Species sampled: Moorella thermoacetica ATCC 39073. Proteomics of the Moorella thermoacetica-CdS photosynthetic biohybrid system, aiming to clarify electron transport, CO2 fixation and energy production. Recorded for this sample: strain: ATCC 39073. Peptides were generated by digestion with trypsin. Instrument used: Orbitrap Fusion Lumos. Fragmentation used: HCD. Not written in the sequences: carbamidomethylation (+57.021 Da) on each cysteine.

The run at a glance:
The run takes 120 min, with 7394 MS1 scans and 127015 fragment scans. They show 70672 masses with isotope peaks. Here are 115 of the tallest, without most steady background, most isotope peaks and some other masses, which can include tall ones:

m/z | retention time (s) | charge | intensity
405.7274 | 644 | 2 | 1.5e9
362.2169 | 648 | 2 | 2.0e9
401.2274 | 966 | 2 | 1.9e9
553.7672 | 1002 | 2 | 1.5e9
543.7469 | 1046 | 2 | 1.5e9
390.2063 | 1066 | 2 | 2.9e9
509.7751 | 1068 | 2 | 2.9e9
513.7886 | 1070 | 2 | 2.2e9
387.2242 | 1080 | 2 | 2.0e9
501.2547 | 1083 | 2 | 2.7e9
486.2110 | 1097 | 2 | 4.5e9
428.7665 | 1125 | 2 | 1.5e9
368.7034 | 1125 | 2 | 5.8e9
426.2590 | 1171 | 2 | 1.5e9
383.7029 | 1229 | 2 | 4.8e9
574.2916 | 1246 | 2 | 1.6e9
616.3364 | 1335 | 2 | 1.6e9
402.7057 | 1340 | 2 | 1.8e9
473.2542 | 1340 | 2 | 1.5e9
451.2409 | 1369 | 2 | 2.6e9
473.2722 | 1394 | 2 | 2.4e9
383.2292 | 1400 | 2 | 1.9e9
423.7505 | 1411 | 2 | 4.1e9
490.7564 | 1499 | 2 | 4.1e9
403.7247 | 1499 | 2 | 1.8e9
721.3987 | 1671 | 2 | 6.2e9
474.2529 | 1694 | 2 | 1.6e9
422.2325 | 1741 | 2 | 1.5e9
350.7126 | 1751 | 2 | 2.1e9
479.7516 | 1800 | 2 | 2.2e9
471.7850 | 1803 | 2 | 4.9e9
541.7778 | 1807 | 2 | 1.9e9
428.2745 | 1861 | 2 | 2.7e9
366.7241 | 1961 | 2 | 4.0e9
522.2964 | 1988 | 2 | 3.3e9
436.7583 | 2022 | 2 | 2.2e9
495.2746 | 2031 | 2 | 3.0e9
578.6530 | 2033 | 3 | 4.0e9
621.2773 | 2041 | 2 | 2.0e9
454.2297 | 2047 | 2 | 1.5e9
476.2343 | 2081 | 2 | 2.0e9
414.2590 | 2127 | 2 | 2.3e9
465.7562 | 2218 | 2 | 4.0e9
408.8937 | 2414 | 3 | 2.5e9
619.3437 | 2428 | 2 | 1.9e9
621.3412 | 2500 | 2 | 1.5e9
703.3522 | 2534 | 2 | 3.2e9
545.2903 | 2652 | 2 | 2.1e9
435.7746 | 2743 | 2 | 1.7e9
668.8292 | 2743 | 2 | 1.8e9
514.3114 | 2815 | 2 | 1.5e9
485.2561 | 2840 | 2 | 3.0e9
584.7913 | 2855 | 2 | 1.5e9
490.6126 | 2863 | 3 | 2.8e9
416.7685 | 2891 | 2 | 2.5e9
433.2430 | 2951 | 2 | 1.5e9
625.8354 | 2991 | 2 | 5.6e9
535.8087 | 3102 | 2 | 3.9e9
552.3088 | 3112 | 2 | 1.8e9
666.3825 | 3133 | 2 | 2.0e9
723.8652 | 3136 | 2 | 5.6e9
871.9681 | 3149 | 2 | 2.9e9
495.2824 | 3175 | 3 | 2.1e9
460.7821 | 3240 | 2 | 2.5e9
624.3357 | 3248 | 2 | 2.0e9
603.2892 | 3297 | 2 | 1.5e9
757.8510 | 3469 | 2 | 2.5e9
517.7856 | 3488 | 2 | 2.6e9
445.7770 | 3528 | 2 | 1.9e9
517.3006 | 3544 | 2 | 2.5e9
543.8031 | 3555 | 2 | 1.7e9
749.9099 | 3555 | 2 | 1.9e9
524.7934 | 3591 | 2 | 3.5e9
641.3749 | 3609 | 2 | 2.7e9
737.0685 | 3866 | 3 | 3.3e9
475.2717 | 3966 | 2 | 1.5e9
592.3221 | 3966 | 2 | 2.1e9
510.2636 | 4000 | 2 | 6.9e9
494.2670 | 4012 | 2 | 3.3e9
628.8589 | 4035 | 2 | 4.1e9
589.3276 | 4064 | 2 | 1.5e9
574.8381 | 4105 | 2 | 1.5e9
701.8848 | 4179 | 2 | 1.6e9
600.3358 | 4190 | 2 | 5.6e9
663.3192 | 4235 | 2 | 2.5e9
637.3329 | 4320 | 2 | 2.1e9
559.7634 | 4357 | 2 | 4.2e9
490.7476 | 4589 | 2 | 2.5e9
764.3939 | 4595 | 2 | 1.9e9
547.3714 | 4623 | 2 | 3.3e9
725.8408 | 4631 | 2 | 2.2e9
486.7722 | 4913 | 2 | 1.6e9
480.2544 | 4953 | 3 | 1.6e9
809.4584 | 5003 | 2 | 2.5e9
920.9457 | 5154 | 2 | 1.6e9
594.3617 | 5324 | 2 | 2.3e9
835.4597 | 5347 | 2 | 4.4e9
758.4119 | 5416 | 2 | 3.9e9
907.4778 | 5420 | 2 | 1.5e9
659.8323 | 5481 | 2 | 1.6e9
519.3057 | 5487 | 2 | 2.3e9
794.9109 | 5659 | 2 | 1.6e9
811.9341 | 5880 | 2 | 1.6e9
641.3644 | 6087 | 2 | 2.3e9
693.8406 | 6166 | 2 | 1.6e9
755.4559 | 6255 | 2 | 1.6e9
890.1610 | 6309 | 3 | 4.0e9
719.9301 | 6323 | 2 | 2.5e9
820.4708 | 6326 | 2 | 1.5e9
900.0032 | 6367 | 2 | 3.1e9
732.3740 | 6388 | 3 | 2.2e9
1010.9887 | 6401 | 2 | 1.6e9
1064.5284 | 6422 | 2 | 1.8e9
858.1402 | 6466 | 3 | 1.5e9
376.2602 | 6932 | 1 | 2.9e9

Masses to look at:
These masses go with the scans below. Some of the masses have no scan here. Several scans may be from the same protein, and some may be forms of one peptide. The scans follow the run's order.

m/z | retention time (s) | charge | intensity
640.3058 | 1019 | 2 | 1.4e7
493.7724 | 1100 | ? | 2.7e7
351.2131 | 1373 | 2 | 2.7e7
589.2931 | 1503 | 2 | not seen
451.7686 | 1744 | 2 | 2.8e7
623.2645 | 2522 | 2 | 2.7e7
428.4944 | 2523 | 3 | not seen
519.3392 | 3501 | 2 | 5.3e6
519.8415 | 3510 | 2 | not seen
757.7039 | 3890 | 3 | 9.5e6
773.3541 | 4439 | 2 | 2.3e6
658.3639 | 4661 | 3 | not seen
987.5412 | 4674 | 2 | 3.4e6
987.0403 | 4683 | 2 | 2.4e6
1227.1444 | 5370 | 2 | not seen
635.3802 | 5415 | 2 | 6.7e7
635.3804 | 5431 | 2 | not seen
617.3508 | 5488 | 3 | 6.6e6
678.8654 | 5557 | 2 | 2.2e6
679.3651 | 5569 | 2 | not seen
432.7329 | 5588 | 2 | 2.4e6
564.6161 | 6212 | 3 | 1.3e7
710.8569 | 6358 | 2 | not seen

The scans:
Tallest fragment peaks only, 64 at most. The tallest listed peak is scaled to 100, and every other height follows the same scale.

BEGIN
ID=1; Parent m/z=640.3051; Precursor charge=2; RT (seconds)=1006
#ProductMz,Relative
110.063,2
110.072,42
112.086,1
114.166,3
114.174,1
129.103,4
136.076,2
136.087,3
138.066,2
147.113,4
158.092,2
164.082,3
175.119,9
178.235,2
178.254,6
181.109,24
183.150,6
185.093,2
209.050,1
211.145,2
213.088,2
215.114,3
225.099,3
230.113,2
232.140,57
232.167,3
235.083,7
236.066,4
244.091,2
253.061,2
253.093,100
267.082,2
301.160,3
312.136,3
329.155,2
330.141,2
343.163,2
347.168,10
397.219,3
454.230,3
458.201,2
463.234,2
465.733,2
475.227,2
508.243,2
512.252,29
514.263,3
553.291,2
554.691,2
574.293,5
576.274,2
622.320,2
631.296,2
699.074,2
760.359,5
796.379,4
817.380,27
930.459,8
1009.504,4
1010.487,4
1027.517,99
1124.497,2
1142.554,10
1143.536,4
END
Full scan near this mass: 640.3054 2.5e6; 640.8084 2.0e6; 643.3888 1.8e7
Candidate peptides:
1. HDPIGGEVQDGR | near certain, 99%
Protein: Peptidase M20 (Moth_0710, Q2RKL1)
Peak labels:
253.093  b2
1027.517  y10
232.140  y2
110.072  imm. H
817.380  y8
347.168  y3
1142.554  y11
175.119  y1
930.459  y9
235.083  b2-18
183.150  internal PI-28
574.293  y5
760.359  y7
1009.504  y10-18
1010.487  y10-17
225.099  a2
215.114  y2-17
514.263  y10(2+)
454.230  internal PIGGE
631.296  p-18(2+)
458.201  y4-17
329.155  y3-18
158.092  y1-17
475.227  y4
185.093  internal DP-28
330.141  y3-17
244.091  internal QD
213.088  internal DP
465.733  y9(2+)
211.145  internal PI
343.163  y6-18(2+)
463.234  b4
112.086  imm. R-17

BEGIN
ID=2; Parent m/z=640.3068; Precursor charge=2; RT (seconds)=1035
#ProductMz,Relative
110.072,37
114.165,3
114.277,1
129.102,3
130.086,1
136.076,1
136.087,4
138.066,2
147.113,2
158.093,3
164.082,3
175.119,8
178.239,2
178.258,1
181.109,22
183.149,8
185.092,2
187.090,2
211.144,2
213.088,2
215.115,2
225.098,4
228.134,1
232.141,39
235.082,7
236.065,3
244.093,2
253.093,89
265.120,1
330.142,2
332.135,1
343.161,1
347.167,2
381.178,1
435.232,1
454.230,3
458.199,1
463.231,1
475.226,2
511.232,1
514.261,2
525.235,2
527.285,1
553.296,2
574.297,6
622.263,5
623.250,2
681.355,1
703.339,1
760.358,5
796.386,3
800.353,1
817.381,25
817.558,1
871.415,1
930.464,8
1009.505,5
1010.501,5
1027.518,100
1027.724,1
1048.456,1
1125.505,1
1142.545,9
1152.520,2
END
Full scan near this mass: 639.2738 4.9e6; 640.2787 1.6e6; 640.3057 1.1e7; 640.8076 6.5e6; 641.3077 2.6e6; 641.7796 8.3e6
Same precursor as scan 1 and at about the same time. Shared peaks include scan 1's y4, y5, y7, y8, y9, y10, y10(2+) and y11.
Candidate peptides:
1. HDPIGGEVQDGR | near certain, 99%
Protein: Peptidase M20 (Moth_0710, Q2RKL1)
Peak labels:
1027.518  y10
253.093  b2
232.141  y2
110.072  imm. H
817.381  y8
1142.545  y11
175.119  y1
183.149  internal PI-28
930.464  y9
235.082  b2-18
574.297  y5
1010.501  y10-18 M+1
760.358  y7
1009.505  y10-18
225.098  a2
158.093  y1-17
454.230  internal PIGGE
347.167  y3
514.261  y10(2+)
215.115  y2-17
213.088  internal DP
475.226  y4
553.296  internal PIGGEV
330.142  y3-17
244.093  internal QD
211.144  internal PI
185.092  internal DP-28
343.161  internal VQD
332.135  b3-18
458.199  y4-17
703.339  y6
435.232  a4
463.231  b4
800.353  y8-17
228.134  internal VQ

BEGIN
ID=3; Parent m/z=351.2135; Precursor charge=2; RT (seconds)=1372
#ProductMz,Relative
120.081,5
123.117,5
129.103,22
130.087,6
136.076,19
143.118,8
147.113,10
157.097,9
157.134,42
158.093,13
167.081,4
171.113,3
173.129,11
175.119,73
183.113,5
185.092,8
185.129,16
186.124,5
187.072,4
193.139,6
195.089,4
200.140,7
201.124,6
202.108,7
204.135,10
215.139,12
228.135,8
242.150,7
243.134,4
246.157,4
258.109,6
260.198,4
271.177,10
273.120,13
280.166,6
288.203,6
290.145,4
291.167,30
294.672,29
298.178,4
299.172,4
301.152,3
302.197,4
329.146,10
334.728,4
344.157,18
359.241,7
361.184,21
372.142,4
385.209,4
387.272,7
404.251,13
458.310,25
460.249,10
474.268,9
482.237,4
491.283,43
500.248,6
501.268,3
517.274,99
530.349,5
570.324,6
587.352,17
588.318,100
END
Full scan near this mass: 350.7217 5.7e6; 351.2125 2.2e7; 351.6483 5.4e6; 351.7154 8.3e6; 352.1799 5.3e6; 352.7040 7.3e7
Candidate peptides:
1. IPSLSGK | very likely, 95%
Protein: Peptidase M20 (Moth_0710, Q2RKL1)
Peak labels:
491.283  y5
291.167  y3
294.672  y6(2+)
129.103  y1-18
404.251  y4
204.135  y2
147.113  y1
130.087  y1-17
280.166  b3-18
570.324  y6-18
186.124  y2-18
298.178  b3

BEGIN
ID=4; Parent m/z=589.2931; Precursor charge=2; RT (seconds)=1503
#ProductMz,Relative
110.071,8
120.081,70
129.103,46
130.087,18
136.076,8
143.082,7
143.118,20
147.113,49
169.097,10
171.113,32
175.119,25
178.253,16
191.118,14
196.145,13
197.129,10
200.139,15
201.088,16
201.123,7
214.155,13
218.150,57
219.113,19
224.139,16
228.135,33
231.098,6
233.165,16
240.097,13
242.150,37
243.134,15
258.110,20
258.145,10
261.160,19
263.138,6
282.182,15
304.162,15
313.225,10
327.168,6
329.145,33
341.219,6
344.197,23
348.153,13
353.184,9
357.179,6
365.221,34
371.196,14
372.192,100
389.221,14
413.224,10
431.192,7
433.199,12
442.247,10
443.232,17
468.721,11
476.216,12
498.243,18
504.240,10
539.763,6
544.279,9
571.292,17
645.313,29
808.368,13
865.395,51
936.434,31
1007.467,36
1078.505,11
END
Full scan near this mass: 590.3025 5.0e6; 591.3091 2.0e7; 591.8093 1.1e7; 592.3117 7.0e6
Candidate peptides:
1. VAAAGYFAHDR | near certain, 99%
Protein: Peptidase M20 (Moth_0710, Q2RKL1)
Peak labels:
120.081  imm. F
865.395  y7
242.150  b3
1007.467  y9
171.113  b2
936.434  y8
645.313  y5
175.119  y1
143.118  a2
498.243  y4
224.139  b3-18
808.368  y6
214.155  a3
433.199  y7(2+)
1078.505  y10
468.721  y8(2+)
504.240  y9(2+)
136.076  imm. Y
110.071  imm. H
539.763  y10(2+)

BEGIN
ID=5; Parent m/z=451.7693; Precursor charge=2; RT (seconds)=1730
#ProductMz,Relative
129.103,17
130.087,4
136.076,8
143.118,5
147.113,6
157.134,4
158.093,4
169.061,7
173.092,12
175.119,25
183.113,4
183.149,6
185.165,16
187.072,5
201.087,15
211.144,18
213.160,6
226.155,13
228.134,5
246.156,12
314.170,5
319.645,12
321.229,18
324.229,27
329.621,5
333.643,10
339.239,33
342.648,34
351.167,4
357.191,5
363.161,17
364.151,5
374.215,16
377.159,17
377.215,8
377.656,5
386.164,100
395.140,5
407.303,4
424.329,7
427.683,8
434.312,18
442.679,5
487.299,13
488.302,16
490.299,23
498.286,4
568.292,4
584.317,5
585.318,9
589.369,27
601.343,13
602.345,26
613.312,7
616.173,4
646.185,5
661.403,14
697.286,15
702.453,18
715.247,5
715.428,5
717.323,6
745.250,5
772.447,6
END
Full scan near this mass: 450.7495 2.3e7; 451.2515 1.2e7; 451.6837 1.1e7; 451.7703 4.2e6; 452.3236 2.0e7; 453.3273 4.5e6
Candidate peptides:
1. AEIVITTR | near certain, 98%
Protein: Peptidase M20 (Moth_0710, Q2RKL1)
Peak labels:
589.369  y5
175.119  y1
490.299  y4
702.453  y6
201.087  b2
173.092  a2
377.215  y3
314.170  b3
158.093  y1-17

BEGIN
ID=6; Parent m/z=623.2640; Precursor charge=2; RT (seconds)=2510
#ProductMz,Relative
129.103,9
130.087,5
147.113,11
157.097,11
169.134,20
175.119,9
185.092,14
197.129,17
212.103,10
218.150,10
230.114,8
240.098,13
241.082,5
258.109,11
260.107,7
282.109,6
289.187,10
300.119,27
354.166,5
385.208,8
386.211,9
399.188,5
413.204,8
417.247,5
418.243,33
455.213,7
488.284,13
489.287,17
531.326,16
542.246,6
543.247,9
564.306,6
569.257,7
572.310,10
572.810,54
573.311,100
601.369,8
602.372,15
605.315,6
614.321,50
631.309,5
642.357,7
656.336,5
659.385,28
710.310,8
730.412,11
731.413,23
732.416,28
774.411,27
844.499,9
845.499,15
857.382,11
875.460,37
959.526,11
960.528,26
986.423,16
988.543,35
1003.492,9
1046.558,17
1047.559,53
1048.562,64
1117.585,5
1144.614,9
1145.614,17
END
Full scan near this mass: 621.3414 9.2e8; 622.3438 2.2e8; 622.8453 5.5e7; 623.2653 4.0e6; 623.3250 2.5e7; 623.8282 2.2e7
Candidate peptides:
1. MQEFGYDEAR | very likely, 90%
Protein: Peptidase M20 (Moth_0710, Q2RKL1)
Peak labels:
986.423  y8
857.382  y7
175.119  y1
710.310  y6
260.107  b2
Another precursor seems to contribute: QELTDQIGSVR, 2+, precursor 623.33. Ions: b2 258.109, y4 418.243, y5 531.326, y6 659.385, y7 774.411, y8 875.460, y9 988.543, y10 1117.585

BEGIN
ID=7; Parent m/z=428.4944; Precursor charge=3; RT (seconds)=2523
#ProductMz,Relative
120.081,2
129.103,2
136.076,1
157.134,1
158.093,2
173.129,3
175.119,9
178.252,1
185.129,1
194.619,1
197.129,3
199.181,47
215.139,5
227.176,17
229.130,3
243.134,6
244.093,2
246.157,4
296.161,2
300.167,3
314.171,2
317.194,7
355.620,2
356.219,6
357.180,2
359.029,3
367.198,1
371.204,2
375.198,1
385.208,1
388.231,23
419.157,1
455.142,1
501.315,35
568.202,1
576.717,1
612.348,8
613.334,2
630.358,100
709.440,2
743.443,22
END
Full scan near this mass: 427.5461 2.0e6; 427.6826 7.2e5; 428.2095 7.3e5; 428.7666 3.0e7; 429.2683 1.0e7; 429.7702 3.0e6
Candidate peptides:
1. MQEFGYDEAR plus a calcium ion in place of two protons (+37.947 Da), site not determined | toss-up, 40%
Protein: Peptidase M20 (Moth_0710, Q2RKL1), if the peptide is right
Peak labels:
175.119  y1
246.157  y2
229.130  y2-17
158.093  y1-17
120.081  imm. F
375.198  y3
136.076  imm. Y
568.202  y9-17(2+)
576.717  y9(2+)

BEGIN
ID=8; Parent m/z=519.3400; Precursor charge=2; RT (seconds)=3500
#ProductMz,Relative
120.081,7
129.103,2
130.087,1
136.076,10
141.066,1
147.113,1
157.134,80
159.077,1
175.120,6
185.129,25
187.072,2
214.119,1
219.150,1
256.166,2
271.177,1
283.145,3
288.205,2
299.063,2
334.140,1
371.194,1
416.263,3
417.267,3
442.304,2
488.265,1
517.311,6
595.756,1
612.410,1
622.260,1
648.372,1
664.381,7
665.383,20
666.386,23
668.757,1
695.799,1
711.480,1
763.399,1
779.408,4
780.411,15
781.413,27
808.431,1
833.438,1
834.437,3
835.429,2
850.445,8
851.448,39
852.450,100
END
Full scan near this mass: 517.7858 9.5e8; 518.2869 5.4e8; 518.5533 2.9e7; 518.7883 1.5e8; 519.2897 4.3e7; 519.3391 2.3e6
Candidate peptides:
1. GGVLVAVPVVK | very likely, 90%
Protein: Phosphoribosyltransferase (Moth_2509, Q2RFJ8)
Peak labels:
442.304  y4
129.103  y1-18
612.410  y6
130.087  y1-17
147.113  y1
711.480  y7
214.119  b3

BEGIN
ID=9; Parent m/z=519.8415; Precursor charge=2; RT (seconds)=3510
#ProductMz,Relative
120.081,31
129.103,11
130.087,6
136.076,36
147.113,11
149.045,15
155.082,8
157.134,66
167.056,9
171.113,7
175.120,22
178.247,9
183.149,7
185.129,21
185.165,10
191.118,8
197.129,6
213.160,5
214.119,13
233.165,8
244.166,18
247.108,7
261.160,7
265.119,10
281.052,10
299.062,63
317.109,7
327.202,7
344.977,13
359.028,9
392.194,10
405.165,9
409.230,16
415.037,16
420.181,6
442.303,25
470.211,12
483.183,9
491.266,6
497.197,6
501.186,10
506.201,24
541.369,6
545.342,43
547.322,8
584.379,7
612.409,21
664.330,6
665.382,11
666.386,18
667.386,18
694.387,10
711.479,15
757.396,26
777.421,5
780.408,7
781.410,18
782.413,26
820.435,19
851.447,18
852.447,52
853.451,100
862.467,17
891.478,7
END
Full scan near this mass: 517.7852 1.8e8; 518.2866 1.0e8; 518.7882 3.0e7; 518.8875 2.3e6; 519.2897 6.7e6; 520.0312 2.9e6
Candidate peptides:
1. GGVLVAVPVVK via the M+1 peak | very likely, 90%
Protein: Phosphoribosyltransferase (Moth_2509, Q2RFJ8)
Peak labels:
442.303  y4
612.409  y6
711.479  y7
214.119  b3
147.113  y1
129.103  y1-18
327.202  b4
130.087  y1-17
541.369  y5

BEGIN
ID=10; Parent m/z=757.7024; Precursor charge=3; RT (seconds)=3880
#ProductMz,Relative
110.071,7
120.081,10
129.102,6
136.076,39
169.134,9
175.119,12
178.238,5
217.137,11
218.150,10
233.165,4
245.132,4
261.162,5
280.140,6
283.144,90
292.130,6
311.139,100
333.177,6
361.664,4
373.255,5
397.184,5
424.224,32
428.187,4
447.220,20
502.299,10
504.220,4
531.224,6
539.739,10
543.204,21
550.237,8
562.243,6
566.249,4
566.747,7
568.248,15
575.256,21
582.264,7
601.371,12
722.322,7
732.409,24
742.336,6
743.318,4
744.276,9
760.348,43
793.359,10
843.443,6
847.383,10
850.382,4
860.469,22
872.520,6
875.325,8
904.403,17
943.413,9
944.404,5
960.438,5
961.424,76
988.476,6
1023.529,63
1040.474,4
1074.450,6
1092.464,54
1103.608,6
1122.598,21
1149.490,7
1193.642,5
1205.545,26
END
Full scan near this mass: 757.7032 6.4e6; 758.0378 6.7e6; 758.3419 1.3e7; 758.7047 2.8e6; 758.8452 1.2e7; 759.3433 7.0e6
Candidate peptides:
1. AAHSSNPGAGNNAVYQMVEVVR | near certain, 99%
Protein: Peptidase M20 (Moth_0710, Q2RKL1)
Peak labels:
1023.529  y8
136.076  imm. Y
732.409  y6
860.469  y7
1122.598  y9
575.256  b13(2+)
568.248  b6
175.119  y1
601.371  y5
793.359  b9
539.739  b12(2+)
502.299  y4
550.237  b6-18
110.071  imm. H
722.322  b8
566.747  b13-17(2+)
280.140  b3
531.224  b12-17(2+)
843.443  y7-17
1193.642  y10
397.184  b9(2+)
373.255  y3
850.382  b10
566.249  b13-18(2+)
1040.474  b21-17(2+)
361.664  b8(2+)

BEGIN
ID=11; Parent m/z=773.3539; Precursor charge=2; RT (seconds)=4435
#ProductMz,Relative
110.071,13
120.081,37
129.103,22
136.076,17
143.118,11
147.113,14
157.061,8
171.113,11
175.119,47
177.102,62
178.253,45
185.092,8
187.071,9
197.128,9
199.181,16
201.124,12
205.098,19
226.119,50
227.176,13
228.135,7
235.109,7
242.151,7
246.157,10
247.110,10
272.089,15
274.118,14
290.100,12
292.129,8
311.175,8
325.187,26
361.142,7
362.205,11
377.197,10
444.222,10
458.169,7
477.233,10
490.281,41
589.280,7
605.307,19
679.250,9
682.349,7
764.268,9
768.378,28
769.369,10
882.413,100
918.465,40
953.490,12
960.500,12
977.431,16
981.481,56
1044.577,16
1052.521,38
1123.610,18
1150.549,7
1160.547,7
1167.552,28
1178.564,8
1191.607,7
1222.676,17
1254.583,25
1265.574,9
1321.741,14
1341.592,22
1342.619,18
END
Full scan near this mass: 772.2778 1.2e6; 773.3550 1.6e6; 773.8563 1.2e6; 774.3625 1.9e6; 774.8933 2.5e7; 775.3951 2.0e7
Candidate peptides:
1. GFSSDAVNYDLMAR | near certain, 99%
Protein: Glycosyltransferase RgtA/B/C/D-like domain-containing protein (Moth_2225, Q2RGC7)
Peak labels:
882.413  y7
177.102  a2
981.481  y8
175.119  y1
490.281  y4
1052.521  y9
120.081  imm. F
1167.552  y10
768.378  y6
1254.583  y11
205.098  b2
605.307  y5
136.076  imm. Y
272.089  internal SSD-18
274.118  b3-18
290.100  internal SSD
143.118  internal AV-28
171.113  internal AV
246.157  y2
377.197  y3
187.071  internal DA
292.129  b3
235.109  internal FS

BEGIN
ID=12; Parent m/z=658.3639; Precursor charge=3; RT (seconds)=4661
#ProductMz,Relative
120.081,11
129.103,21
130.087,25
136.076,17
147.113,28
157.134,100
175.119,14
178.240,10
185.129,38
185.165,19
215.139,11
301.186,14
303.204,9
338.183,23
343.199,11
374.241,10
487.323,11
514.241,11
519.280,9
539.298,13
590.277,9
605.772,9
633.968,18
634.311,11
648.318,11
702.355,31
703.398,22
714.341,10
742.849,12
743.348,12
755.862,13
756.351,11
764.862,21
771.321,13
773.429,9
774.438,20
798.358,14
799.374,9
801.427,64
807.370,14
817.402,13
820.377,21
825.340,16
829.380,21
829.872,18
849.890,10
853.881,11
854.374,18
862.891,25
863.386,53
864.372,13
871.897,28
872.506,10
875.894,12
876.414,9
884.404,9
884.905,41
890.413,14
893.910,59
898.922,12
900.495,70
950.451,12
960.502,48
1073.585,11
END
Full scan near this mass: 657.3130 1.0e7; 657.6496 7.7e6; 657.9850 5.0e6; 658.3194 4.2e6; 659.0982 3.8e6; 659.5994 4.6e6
Candidate peptides:
1. AVRPDYVVLGEASELNLK | near certain, 99%
Protein: Peptidase M20 (Moth_0710, Q2RKL1)
Peak labels:
900.495  b8
801.427  b7
960.502  y9
702.355  b6
147.113  y1
130.087  y1-17
703.398  y6
129.103  y1-18
774.438  y7
136.076  imm. Y
539.298  b5
1073.585  y10
343.199  y6-18(2+)
487.323  y4
374.241  y3
872.506  a8
773.429  a7

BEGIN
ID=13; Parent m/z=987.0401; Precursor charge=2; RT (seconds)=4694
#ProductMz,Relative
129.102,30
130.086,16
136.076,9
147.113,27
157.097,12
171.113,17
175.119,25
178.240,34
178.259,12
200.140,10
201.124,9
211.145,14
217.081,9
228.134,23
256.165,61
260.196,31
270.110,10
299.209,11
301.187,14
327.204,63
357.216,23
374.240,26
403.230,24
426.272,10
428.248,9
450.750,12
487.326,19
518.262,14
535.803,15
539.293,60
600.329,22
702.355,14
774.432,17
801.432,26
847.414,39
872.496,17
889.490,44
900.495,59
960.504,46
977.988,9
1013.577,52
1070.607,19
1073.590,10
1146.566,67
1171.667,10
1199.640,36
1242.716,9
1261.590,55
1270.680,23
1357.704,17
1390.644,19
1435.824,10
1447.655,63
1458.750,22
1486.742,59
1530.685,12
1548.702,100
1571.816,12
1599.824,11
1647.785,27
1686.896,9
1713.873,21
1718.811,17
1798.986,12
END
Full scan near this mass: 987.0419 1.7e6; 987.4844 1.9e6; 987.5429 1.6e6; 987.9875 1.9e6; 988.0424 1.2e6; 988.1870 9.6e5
Same neutral mass as scan 12, at another charge. Shared peaks include that scan's b7, b8, y1, y3, y4, y7, y9 and y10.
Candidate peptides:
1. AVRPDYVVLGEASELNLK | near certain, 99%
Protein: Peptidase M20 (Moth_0710, Q2RKL1)
Peak labels:
539.293  b5
1486.742  b14
900.495  b8
1013.577  b9
960.504  y9
1199.640  b11
260.196  y2
129.102  y1-18
147.113  y1
801.432  b7
374.240  y3
228.134  internal LN
1270.680  b12
357.216  y3-17
1458.750  a14
600.329  b11(2+)
1713.873  b16
487.326  y4
1070.607  b10
1357.704  b13
872.496  a8
774.432  y7
171.113  b2
130.086  y1-17
535.803  b10(2+)
702.355  b6
1599.824  b15
200.140  internal LN-28
1073.590  y10
217.081  internal SE
136.076  imm. Y
Another precursor seems to contribute: GVVAVTGEDGEISLEDVER, 2+, precursor 987.49. Ions: b2 157.097, y1 175.119, b3 256.165, b4 327.204, y3 403.230, b5 426.272, y7 847.414, y10 1146.566, y11 1261.590, y13 1447.655, y14 1548.702, y16 1718.811

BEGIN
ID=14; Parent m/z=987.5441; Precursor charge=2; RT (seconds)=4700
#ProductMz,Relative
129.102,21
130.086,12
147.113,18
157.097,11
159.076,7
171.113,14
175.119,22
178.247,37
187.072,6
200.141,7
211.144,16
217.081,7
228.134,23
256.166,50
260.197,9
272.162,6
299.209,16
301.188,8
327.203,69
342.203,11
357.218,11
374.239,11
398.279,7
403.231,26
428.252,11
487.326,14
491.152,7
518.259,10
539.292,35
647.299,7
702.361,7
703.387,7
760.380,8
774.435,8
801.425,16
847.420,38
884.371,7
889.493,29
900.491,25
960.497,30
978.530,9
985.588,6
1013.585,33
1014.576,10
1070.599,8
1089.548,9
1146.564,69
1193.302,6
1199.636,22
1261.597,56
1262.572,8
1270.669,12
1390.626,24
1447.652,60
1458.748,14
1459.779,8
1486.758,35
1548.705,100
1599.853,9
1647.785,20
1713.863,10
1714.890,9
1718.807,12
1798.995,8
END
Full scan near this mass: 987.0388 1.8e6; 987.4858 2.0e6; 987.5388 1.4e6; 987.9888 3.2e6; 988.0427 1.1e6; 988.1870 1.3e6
Candidate peptides:
1. AVRPDYVVLGEASELNLK via the M+1 peak | near certain, 99%
Protein: Peptidase M20 (Moth_0710, Q2RKL1)
Peak labels:
539.292  b5
1486.758  b14
1013.585  b9
960.497  y9
900.491  b8
1199.636  b11
129.102  y1-18
147.113  y1
801.425  b7
171.113  b2
487.326  y4
1270.669  b12
130.086  y1-17
374.239  y3
357.218  y3-17
1713.863  b16
1599.853  b15
260.197  y2
978.530  p-17(2+)
774.435  y7
1070.599  b10
702.361  b6
703.387  y6
985.588  a9

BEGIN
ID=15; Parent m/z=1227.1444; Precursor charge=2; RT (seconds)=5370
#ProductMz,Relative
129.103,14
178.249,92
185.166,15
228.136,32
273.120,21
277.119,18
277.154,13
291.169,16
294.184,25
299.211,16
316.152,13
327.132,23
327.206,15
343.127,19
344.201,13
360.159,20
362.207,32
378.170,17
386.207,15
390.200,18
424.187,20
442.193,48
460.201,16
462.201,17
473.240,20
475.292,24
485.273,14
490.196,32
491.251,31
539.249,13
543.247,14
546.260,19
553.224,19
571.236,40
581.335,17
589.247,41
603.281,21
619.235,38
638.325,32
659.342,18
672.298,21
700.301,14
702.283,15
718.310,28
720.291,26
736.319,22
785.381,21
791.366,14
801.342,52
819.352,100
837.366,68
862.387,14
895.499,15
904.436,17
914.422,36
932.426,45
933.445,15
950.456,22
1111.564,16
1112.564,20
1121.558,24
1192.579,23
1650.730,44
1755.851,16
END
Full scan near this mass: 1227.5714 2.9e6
Candidate peptides:
1. VGLPANPEVAAAAVAPDGTVLYNDK via the M+1 peak | toss-up, 60%
2. IPFFM[+15.9949]GGEHLVSYPLIRAAYR | long shot, 10%
More than one peptide fits the precursor and some of the fragments.
Protein: Phosphoribosyltransferase (Moth_2509, Q2RFJ8), if the peptide is right
Peak labels (top candidate):
1121.558  y10
1192.579  y11
129.103  a2
539.249  y4

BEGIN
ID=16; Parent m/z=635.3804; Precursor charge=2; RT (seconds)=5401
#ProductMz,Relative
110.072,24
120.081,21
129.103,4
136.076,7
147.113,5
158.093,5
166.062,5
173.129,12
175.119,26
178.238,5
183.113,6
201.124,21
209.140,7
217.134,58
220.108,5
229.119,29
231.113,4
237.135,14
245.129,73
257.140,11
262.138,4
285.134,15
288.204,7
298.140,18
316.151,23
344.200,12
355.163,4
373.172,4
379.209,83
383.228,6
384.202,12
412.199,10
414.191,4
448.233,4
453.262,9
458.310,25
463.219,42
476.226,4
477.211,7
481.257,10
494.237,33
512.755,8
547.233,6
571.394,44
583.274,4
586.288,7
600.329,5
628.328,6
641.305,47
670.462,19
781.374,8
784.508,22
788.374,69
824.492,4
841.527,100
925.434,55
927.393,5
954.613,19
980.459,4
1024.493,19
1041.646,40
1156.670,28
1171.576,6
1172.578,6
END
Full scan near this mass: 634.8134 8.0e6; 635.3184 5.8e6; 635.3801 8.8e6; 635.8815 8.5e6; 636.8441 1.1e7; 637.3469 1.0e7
Candidate peptides:
1. IDSLGNVIGIIR | near certain, 99%
Protein: Peptidase M20 (Moth_0710, Q2RKL1)
Peak labels:
841.527  y8
571.394  y5
1041.646  y10
229.119  b2
1156.670  y11
175.119  y1
458.310  y4
316.151  b3
784.508  y7
201.124  a2
670.462  y6
954.613  y9
298.140  b3-18
288.204  y2
158.093  y1-17
583.274  b6-17
373.172  internal DSLG

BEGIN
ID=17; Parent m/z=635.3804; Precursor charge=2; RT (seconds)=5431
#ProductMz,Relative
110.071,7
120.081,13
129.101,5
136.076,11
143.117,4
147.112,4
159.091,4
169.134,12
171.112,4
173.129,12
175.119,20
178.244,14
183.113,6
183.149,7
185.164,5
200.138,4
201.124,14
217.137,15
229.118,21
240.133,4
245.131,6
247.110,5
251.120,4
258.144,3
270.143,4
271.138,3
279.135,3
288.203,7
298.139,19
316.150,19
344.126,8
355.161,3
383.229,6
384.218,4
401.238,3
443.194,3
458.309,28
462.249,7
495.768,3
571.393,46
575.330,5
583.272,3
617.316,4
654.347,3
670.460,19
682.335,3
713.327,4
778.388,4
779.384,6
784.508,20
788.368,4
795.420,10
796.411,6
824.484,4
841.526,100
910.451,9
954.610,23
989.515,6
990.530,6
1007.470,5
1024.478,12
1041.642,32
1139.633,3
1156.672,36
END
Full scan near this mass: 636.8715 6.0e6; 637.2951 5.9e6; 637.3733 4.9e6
The same precursor as scan 16 and at about the same time. The peaks in common include that scan's y4, y5, y6, y7, y8, y9, y10 and y11.
Candidate peptides:
1. IDSLGNVIGIIR | near certain, 99%
Protein: Peptidase M20 (Moth_0710, Q2RKL1)
Peak labels:
841.526  y8
571.393  y5
1156.672  y11
1041.642  y10
458.309  y4
954.610  y9
229.118  b2
784.508  y7
175.119  y1
316.150  b3
670.460  y6
298.139  b3-18
201.124  a2
795.420  b8-17
288.203  y2
171.112  internal LG
143.117  internal LG-28
240.133  internal SLG-18
583.272  b6-17
258.144  internal SLG
271.138  internal GNV
1139.633  y11-17
682.335  b7-17

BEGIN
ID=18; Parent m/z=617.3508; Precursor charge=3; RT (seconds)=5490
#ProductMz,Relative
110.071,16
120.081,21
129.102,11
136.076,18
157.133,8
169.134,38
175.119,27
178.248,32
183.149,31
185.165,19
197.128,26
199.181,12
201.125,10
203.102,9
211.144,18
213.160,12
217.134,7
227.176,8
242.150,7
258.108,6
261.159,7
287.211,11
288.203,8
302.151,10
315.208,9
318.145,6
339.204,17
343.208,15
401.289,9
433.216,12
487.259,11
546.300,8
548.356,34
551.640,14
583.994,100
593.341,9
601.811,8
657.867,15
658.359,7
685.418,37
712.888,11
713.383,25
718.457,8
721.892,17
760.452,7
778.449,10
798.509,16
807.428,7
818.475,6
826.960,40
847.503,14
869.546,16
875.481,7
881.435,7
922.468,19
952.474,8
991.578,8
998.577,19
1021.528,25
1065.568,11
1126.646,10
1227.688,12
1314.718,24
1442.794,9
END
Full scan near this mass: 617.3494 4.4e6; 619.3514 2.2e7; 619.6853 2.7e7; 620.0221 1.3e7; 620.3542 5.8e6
Candidate peptides:
1. VPPIQSTQEALHFILR via the M+1 peak | near certain, 99%
Protein: Glycosyltransferase RgtA/B/C/D-like domain-containing protein (Moth_2225, Q2RGC7)
Peak labels:
583.994  y15(3+)
826.960  y14(2+)
169.134  a2
685.418  y5
548.356  y4
183.149  internal PI-28
175.119  y1
197.128  b2
713.383  y12-17(2+)
1314.718  y11
120.081  imm. F
998.577  y8
211.144  internal PI
339.204  internal PIQ
721.892  y12(2+)
869.546  y7
798.509  y6
110.071  imm. H
343.208  y5(2+)
657.867  y11(2+)
551.640  y14(3+)
199.181  internal IL-28
1227.688  y10
712.888  y12-18(2+)
1126.646  y9
1442.794  y12
401.289  y3
288.203  y2
227.176  internal IL
875.481  y15(2+)
242.150  internal IQ
261.159  internal FI
258.108  internal QE

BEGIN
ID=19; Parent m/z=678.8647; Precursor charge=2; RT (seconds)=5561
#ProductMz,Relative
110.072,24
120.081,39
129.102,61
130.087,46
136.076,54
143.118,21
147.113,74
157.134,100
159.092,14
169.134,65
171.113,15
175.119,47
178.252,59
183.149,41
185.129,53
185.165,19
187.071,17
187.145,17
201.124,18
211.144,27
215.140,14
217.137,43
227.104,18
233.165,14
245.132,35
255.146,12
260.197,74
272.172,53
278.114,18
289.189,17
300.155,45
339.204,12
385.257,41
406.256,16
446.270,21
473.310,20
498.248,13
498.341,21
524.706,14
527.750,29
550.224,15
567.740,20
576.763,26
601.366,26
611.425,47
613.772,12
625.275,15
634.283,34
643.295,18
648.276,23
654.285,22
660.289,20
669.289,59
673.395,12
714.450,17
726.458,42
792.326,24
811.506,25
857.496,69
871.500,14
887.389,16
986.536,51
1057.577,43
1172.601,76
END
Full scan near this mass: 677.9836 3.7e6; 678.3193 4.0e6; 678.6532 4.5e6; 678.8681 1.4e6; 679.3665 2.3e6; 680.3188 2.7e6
Candidate peptides:
1. ALDAEMDLIIPR | near certain, 99%
Protein: Phosphoribosyltransferase (Moth_2509, Q2RFJ8)
Peak labels:
157.134  a2
1172.601  y10
857.496  y7
272.172  y2
185.129  b2
986.536  y8
611.425  y5
175.119  y1
300.155  b3
1057.577  y9
726.458  y6
385.257  y3
498.341  y4
255.146  y2-17

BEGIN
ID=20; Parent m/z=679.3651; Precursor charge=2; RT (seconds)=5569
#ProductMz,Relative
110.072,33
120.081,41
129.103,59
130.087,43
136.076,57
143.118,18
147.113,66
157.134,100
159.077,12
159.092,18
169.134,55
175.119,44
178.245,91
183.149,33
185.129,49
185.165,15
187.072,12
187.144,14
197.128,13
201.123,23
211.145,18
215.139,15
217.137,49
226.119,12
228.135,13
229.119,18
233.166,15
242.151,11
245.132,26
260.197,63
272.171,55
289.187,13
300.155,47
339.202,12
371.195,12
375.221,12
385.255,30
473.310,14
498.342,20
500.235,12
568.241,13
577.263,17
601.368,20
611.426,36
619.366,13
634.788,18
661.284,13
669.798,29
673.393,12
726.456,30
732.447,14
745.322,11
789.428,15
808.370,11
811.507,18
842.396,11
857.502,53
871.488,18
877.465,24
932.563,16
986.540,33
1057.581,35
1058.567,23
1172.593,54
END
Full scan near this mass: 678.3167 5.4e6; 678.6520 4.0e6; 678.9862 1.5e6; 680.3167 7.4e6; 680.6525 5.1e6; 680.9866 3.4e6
Candidate peptides:
1. ALDAEMDLIIPR via the M+1 peak | near certain, 99%
Protein: Phosphoribosyltransferase (Moth_2509, Q2RFJ8)
Peak labels:
157.134  a2
272.171  y2
1172.593  y10
857.502  y7
185.129  b2
300.155  b3
175.119  y1
611.426  y5
1057.581  y9
986.540  y8
726.456  y6
385.255  y3
498.342  y4
371.195  b4
500.235  b5

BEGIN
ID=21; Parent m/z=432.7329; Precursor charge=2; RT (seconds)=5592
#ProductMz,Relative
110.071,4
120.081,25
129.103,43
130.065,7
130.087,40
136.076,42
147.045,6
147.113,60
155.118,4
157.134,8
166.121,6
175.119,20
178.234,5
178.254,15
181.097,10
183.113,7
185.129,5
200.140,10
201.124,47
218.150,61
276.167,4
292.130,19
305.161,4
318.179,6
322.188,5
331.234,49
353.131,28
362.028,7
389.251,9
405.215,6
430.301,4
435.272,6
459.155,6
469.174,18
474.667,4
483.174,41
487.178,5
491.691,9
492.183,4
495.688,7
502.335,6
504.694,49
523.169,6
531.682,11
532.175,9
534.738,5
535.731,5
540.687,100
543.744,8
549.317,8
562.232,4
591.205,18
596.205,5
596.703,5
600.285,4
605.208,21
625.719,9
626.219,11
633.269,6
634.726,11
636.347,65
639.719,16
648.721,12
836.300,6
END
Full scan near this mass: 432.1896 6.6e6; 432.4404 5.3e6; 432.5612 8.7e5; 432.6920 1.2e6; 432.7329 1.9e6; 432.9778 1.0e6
Candidate peptides:
1. SLDNIFR | likely, 65%
Protein: Ribose transport system permease protein RbsC (rbsC_2, A0A1J5P8D2, Neomoorella thermoacetica), if the peptide is right
Peak labels:
201.124  b2
120.081  imm. F
175.119  y1
549.317  y4
183.113  b2-18
435.272  y3
322.188  y2
305.161  y2-17

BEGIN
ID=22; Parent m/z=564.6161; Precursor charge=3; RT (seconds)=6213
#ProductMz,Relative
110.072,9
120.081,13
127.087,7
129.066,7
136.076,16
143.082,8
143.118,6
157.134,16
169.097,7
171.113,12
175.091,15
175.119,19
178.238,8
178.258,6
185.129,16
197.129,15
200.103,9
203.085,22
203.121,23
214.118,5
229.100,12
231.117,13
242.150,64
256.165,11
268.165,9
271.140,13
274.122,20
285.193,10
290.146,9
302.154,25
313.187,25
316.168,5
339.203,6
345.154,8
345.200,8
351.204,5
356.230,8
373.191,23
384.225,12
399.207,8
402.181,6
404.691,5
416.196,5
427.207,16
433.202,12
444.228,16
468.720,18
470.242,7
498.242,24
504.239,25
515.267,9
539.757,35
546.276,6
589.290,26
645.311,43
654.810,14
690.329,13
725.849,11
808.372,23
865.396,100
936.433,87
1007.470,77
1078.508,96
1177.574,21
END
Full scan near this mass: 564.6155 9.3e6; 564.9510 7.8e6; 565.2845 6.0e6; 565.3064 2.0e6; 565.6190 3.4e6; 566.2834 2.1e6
Against scan 4, the neutral mass is about 514.25 Da heavier. Shared peaks include scan 4's y7, y7(2+), y8, y8(2+), y9, y9(2+), y10 and y10(2+).
Candidate peptides:
1. GALAAMVAAAGYFAHDR | near certain, 99%
Protein: Peptidase M20 (Moth_0710, Q2RKL1)
Peak labels:
865.396  y7
1078.508  y10
936.433  y8
1007.470  y9
242.150  b3
645.311  y5
539.757  y10(2+)
589.290  y11(2+)
302.154  internal AMV
504.239  y9(2+)
313.187  b4
498.242  y4
203.121  internal MV-28
373.191  internal AAMV
808.372  y6
203.085  internal AM
1177.574  y11
274.122  internal AAM
175.119  y1
468.720  y8(2+)
427.207  y3
157.134  internal AL-28
185.129  internal AL
136.076  imm. Y
175.091  internal AM-28
654.810  y12(2+)
120.081  imm. F
231.117  internal MV
690.329  y13(2+)
271.140  internal AAAG
384.225  b5
433.202  y7(2+)
171.113  internal VA
725.849  y14(2+)
256.165  internal ALA
285.193  a4
110.072  imm. H
515.267  b6
290.146  y2
200.103  internal AAG
356.230  a5
143.082  internal AA
129.066  b2
143.118  internal VA-28
214.118  internal AAA
404.691  y6(2+)

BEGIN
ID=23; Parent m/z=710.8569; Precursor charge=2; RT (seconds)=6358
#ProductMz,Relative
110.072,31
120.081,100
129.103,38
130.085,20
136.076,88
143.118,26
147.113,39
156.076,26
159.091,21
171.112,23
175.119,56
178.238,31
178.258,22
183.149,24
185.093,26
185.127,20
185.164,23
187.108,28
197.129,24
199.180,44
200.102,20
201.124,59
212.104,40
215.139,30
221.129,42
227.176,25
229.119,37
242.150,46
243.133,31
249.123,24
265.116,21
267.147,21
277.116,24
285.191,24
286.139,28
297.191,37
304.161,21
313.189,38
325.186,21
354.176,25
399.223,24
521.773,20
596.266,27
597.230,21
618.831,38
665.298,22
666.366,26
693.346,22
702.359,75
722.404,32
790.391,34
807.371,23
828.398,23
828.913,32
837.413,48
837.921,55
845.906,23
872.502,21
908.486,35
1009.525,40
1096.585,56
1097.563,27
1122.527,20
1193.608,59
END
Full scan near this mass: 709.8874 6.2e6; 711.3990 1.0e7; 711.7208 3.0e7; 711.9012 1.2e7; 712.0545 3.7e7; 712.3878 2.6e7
Candidate peptides:
1. GALAAMVAAAGYFAH | toss-up, 40%
Protein: Peptidase M20 (Moth_0710, Q2RKL1), if the peptide is right
Peak labels:
120.081  imm. F
136.076  imm. Y
242.150  b3
313.189  b4
110.072  imm. H
156.076  y1
285.191  a4
807.371  y8
665.298  y6

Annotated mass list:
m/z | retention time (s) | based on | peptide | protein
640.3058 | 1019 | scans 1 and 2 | HDPIGGEVQDGR | Peptidase M20 (Q2RKL1)
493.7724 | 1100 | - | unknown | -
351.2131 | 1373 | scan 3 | IPSLSGK | Peptidase M20 (Q2RKL1)
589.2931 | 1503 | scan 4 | VAAAGYFAHDR | Peptidase M20 (Q2RKL1)
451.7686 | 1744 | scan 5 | AEIVITTR | Peptidase M20 (Q2RKL1)
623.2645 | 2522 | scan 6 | MQEFGYDEAR | Peptidase M20 (Q2RKL1)
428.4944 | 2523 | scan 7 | MQEFGYDEAR + a calcium ion in place of two protons (+37.947 Da) (site open) (only a guess) | Peptidase M20 (Q2RKL1), if the peptide is right
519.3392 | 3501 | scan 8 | GGVLVAVPVVK | Phosphoribosyltransferase (Q2RFJ8)
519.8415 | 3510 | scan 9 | GGVLVAVPVVK via the M+1 peak | Phosphoribosyltransferase (Q2RFJ8)
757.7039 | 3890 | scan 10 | AAHSSNPGAGNNAVYQMVEVVR | Peptidase M20 (Q2RKL1)
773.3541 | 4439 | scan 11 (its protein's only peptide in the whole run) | GFSSDAVNYDLMAR | Glycosyltransferase RgtA/B/C/D-like domain-containing protein (Q2RGC7) (rests on one peptide)
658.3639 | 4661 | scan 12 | AVRPDYVVLGEASELNLK | Peptidase M20 (Q2RKL1)
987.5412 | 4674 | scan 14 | AVRPDYVVLGEASELNLK via the M+1 peak | Peptidase M20 (Q2RKL1)
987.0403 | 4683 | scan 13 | AVRPDYVVLGEASELNLK | Peptidase M20 (Q2RKL1)
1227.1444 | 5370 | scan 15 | VGLPANPEVAAAAVAPDGTVLYNDK via the M+1 peak (uncertain) | Phosphoribosyltransferase (Q2RFJ8), if the peptide is right
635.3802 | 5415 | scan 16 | IDSLGNVIGIIR | Peptidase M20 (Q2RKL1)
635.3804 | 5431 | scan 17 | IDSLGNVIGIIR | Peptidase M20 (Q2RKL1)
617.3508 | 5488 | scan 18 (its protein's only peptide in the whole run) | VPPIQSTQEALHFILR via the M+1 peak | Glycosyltransferase RgtA/B/C/D-like domain-containing protein (Q2RGC7) (rests on one peptide)
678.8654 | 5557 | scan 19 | ALDAEMDLIIPR | Phosphoribosyltransferase (Q2RFJ8)
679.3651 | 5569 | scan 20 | ALDAEMDLIIPR via the M+1 peak | Phosphoribosyltransferase (Q2RFJ8)
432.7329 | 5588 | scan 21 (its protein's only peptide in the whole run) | SLDNIFR (uncertain) | Ribose transport system permease protein RbsC (A0A1J5P8D2), if the peptide is right (rests on one peptide)
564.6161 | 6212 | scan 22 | GALAAMVAAAGYFAHDR | Peptidase M20 (Q2RKL1)
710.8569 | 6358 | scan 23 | GALAAMVAAAGYFAH (only a guess) | Peptidase M20 (Q2RKL1), if the peptide is right

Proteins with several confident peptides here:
- Scans 1, 2, 3, 4, 5, 6, 10, 12, 13, 14, 16, 17 and 22: 9 peptides of Peptidase M20 (Moth_0710, Q2RKL1). These scans cover residues 20-26, 38-59, 85-96, 107-123, 153-170, 177-184 and 187-208 of its 394 residues. Scans 7 and 23 may belong here too.
- Scans 8, 9, 19 and 20: 2 peptides of Phosphoribosyltransferase (Moth_2509, Q2RFJ8). These scans cover residues 33-55 of its 209 residues. Scan 15 may belong here too.
- Scans 11 and 18: 2 peptides of Glycosyltransferase RgtA/B/C/D-like domain-containing protein (Moth_2225, Q2RGC7). These scans cover residues 44-57 and 271-286 of its 399 residues.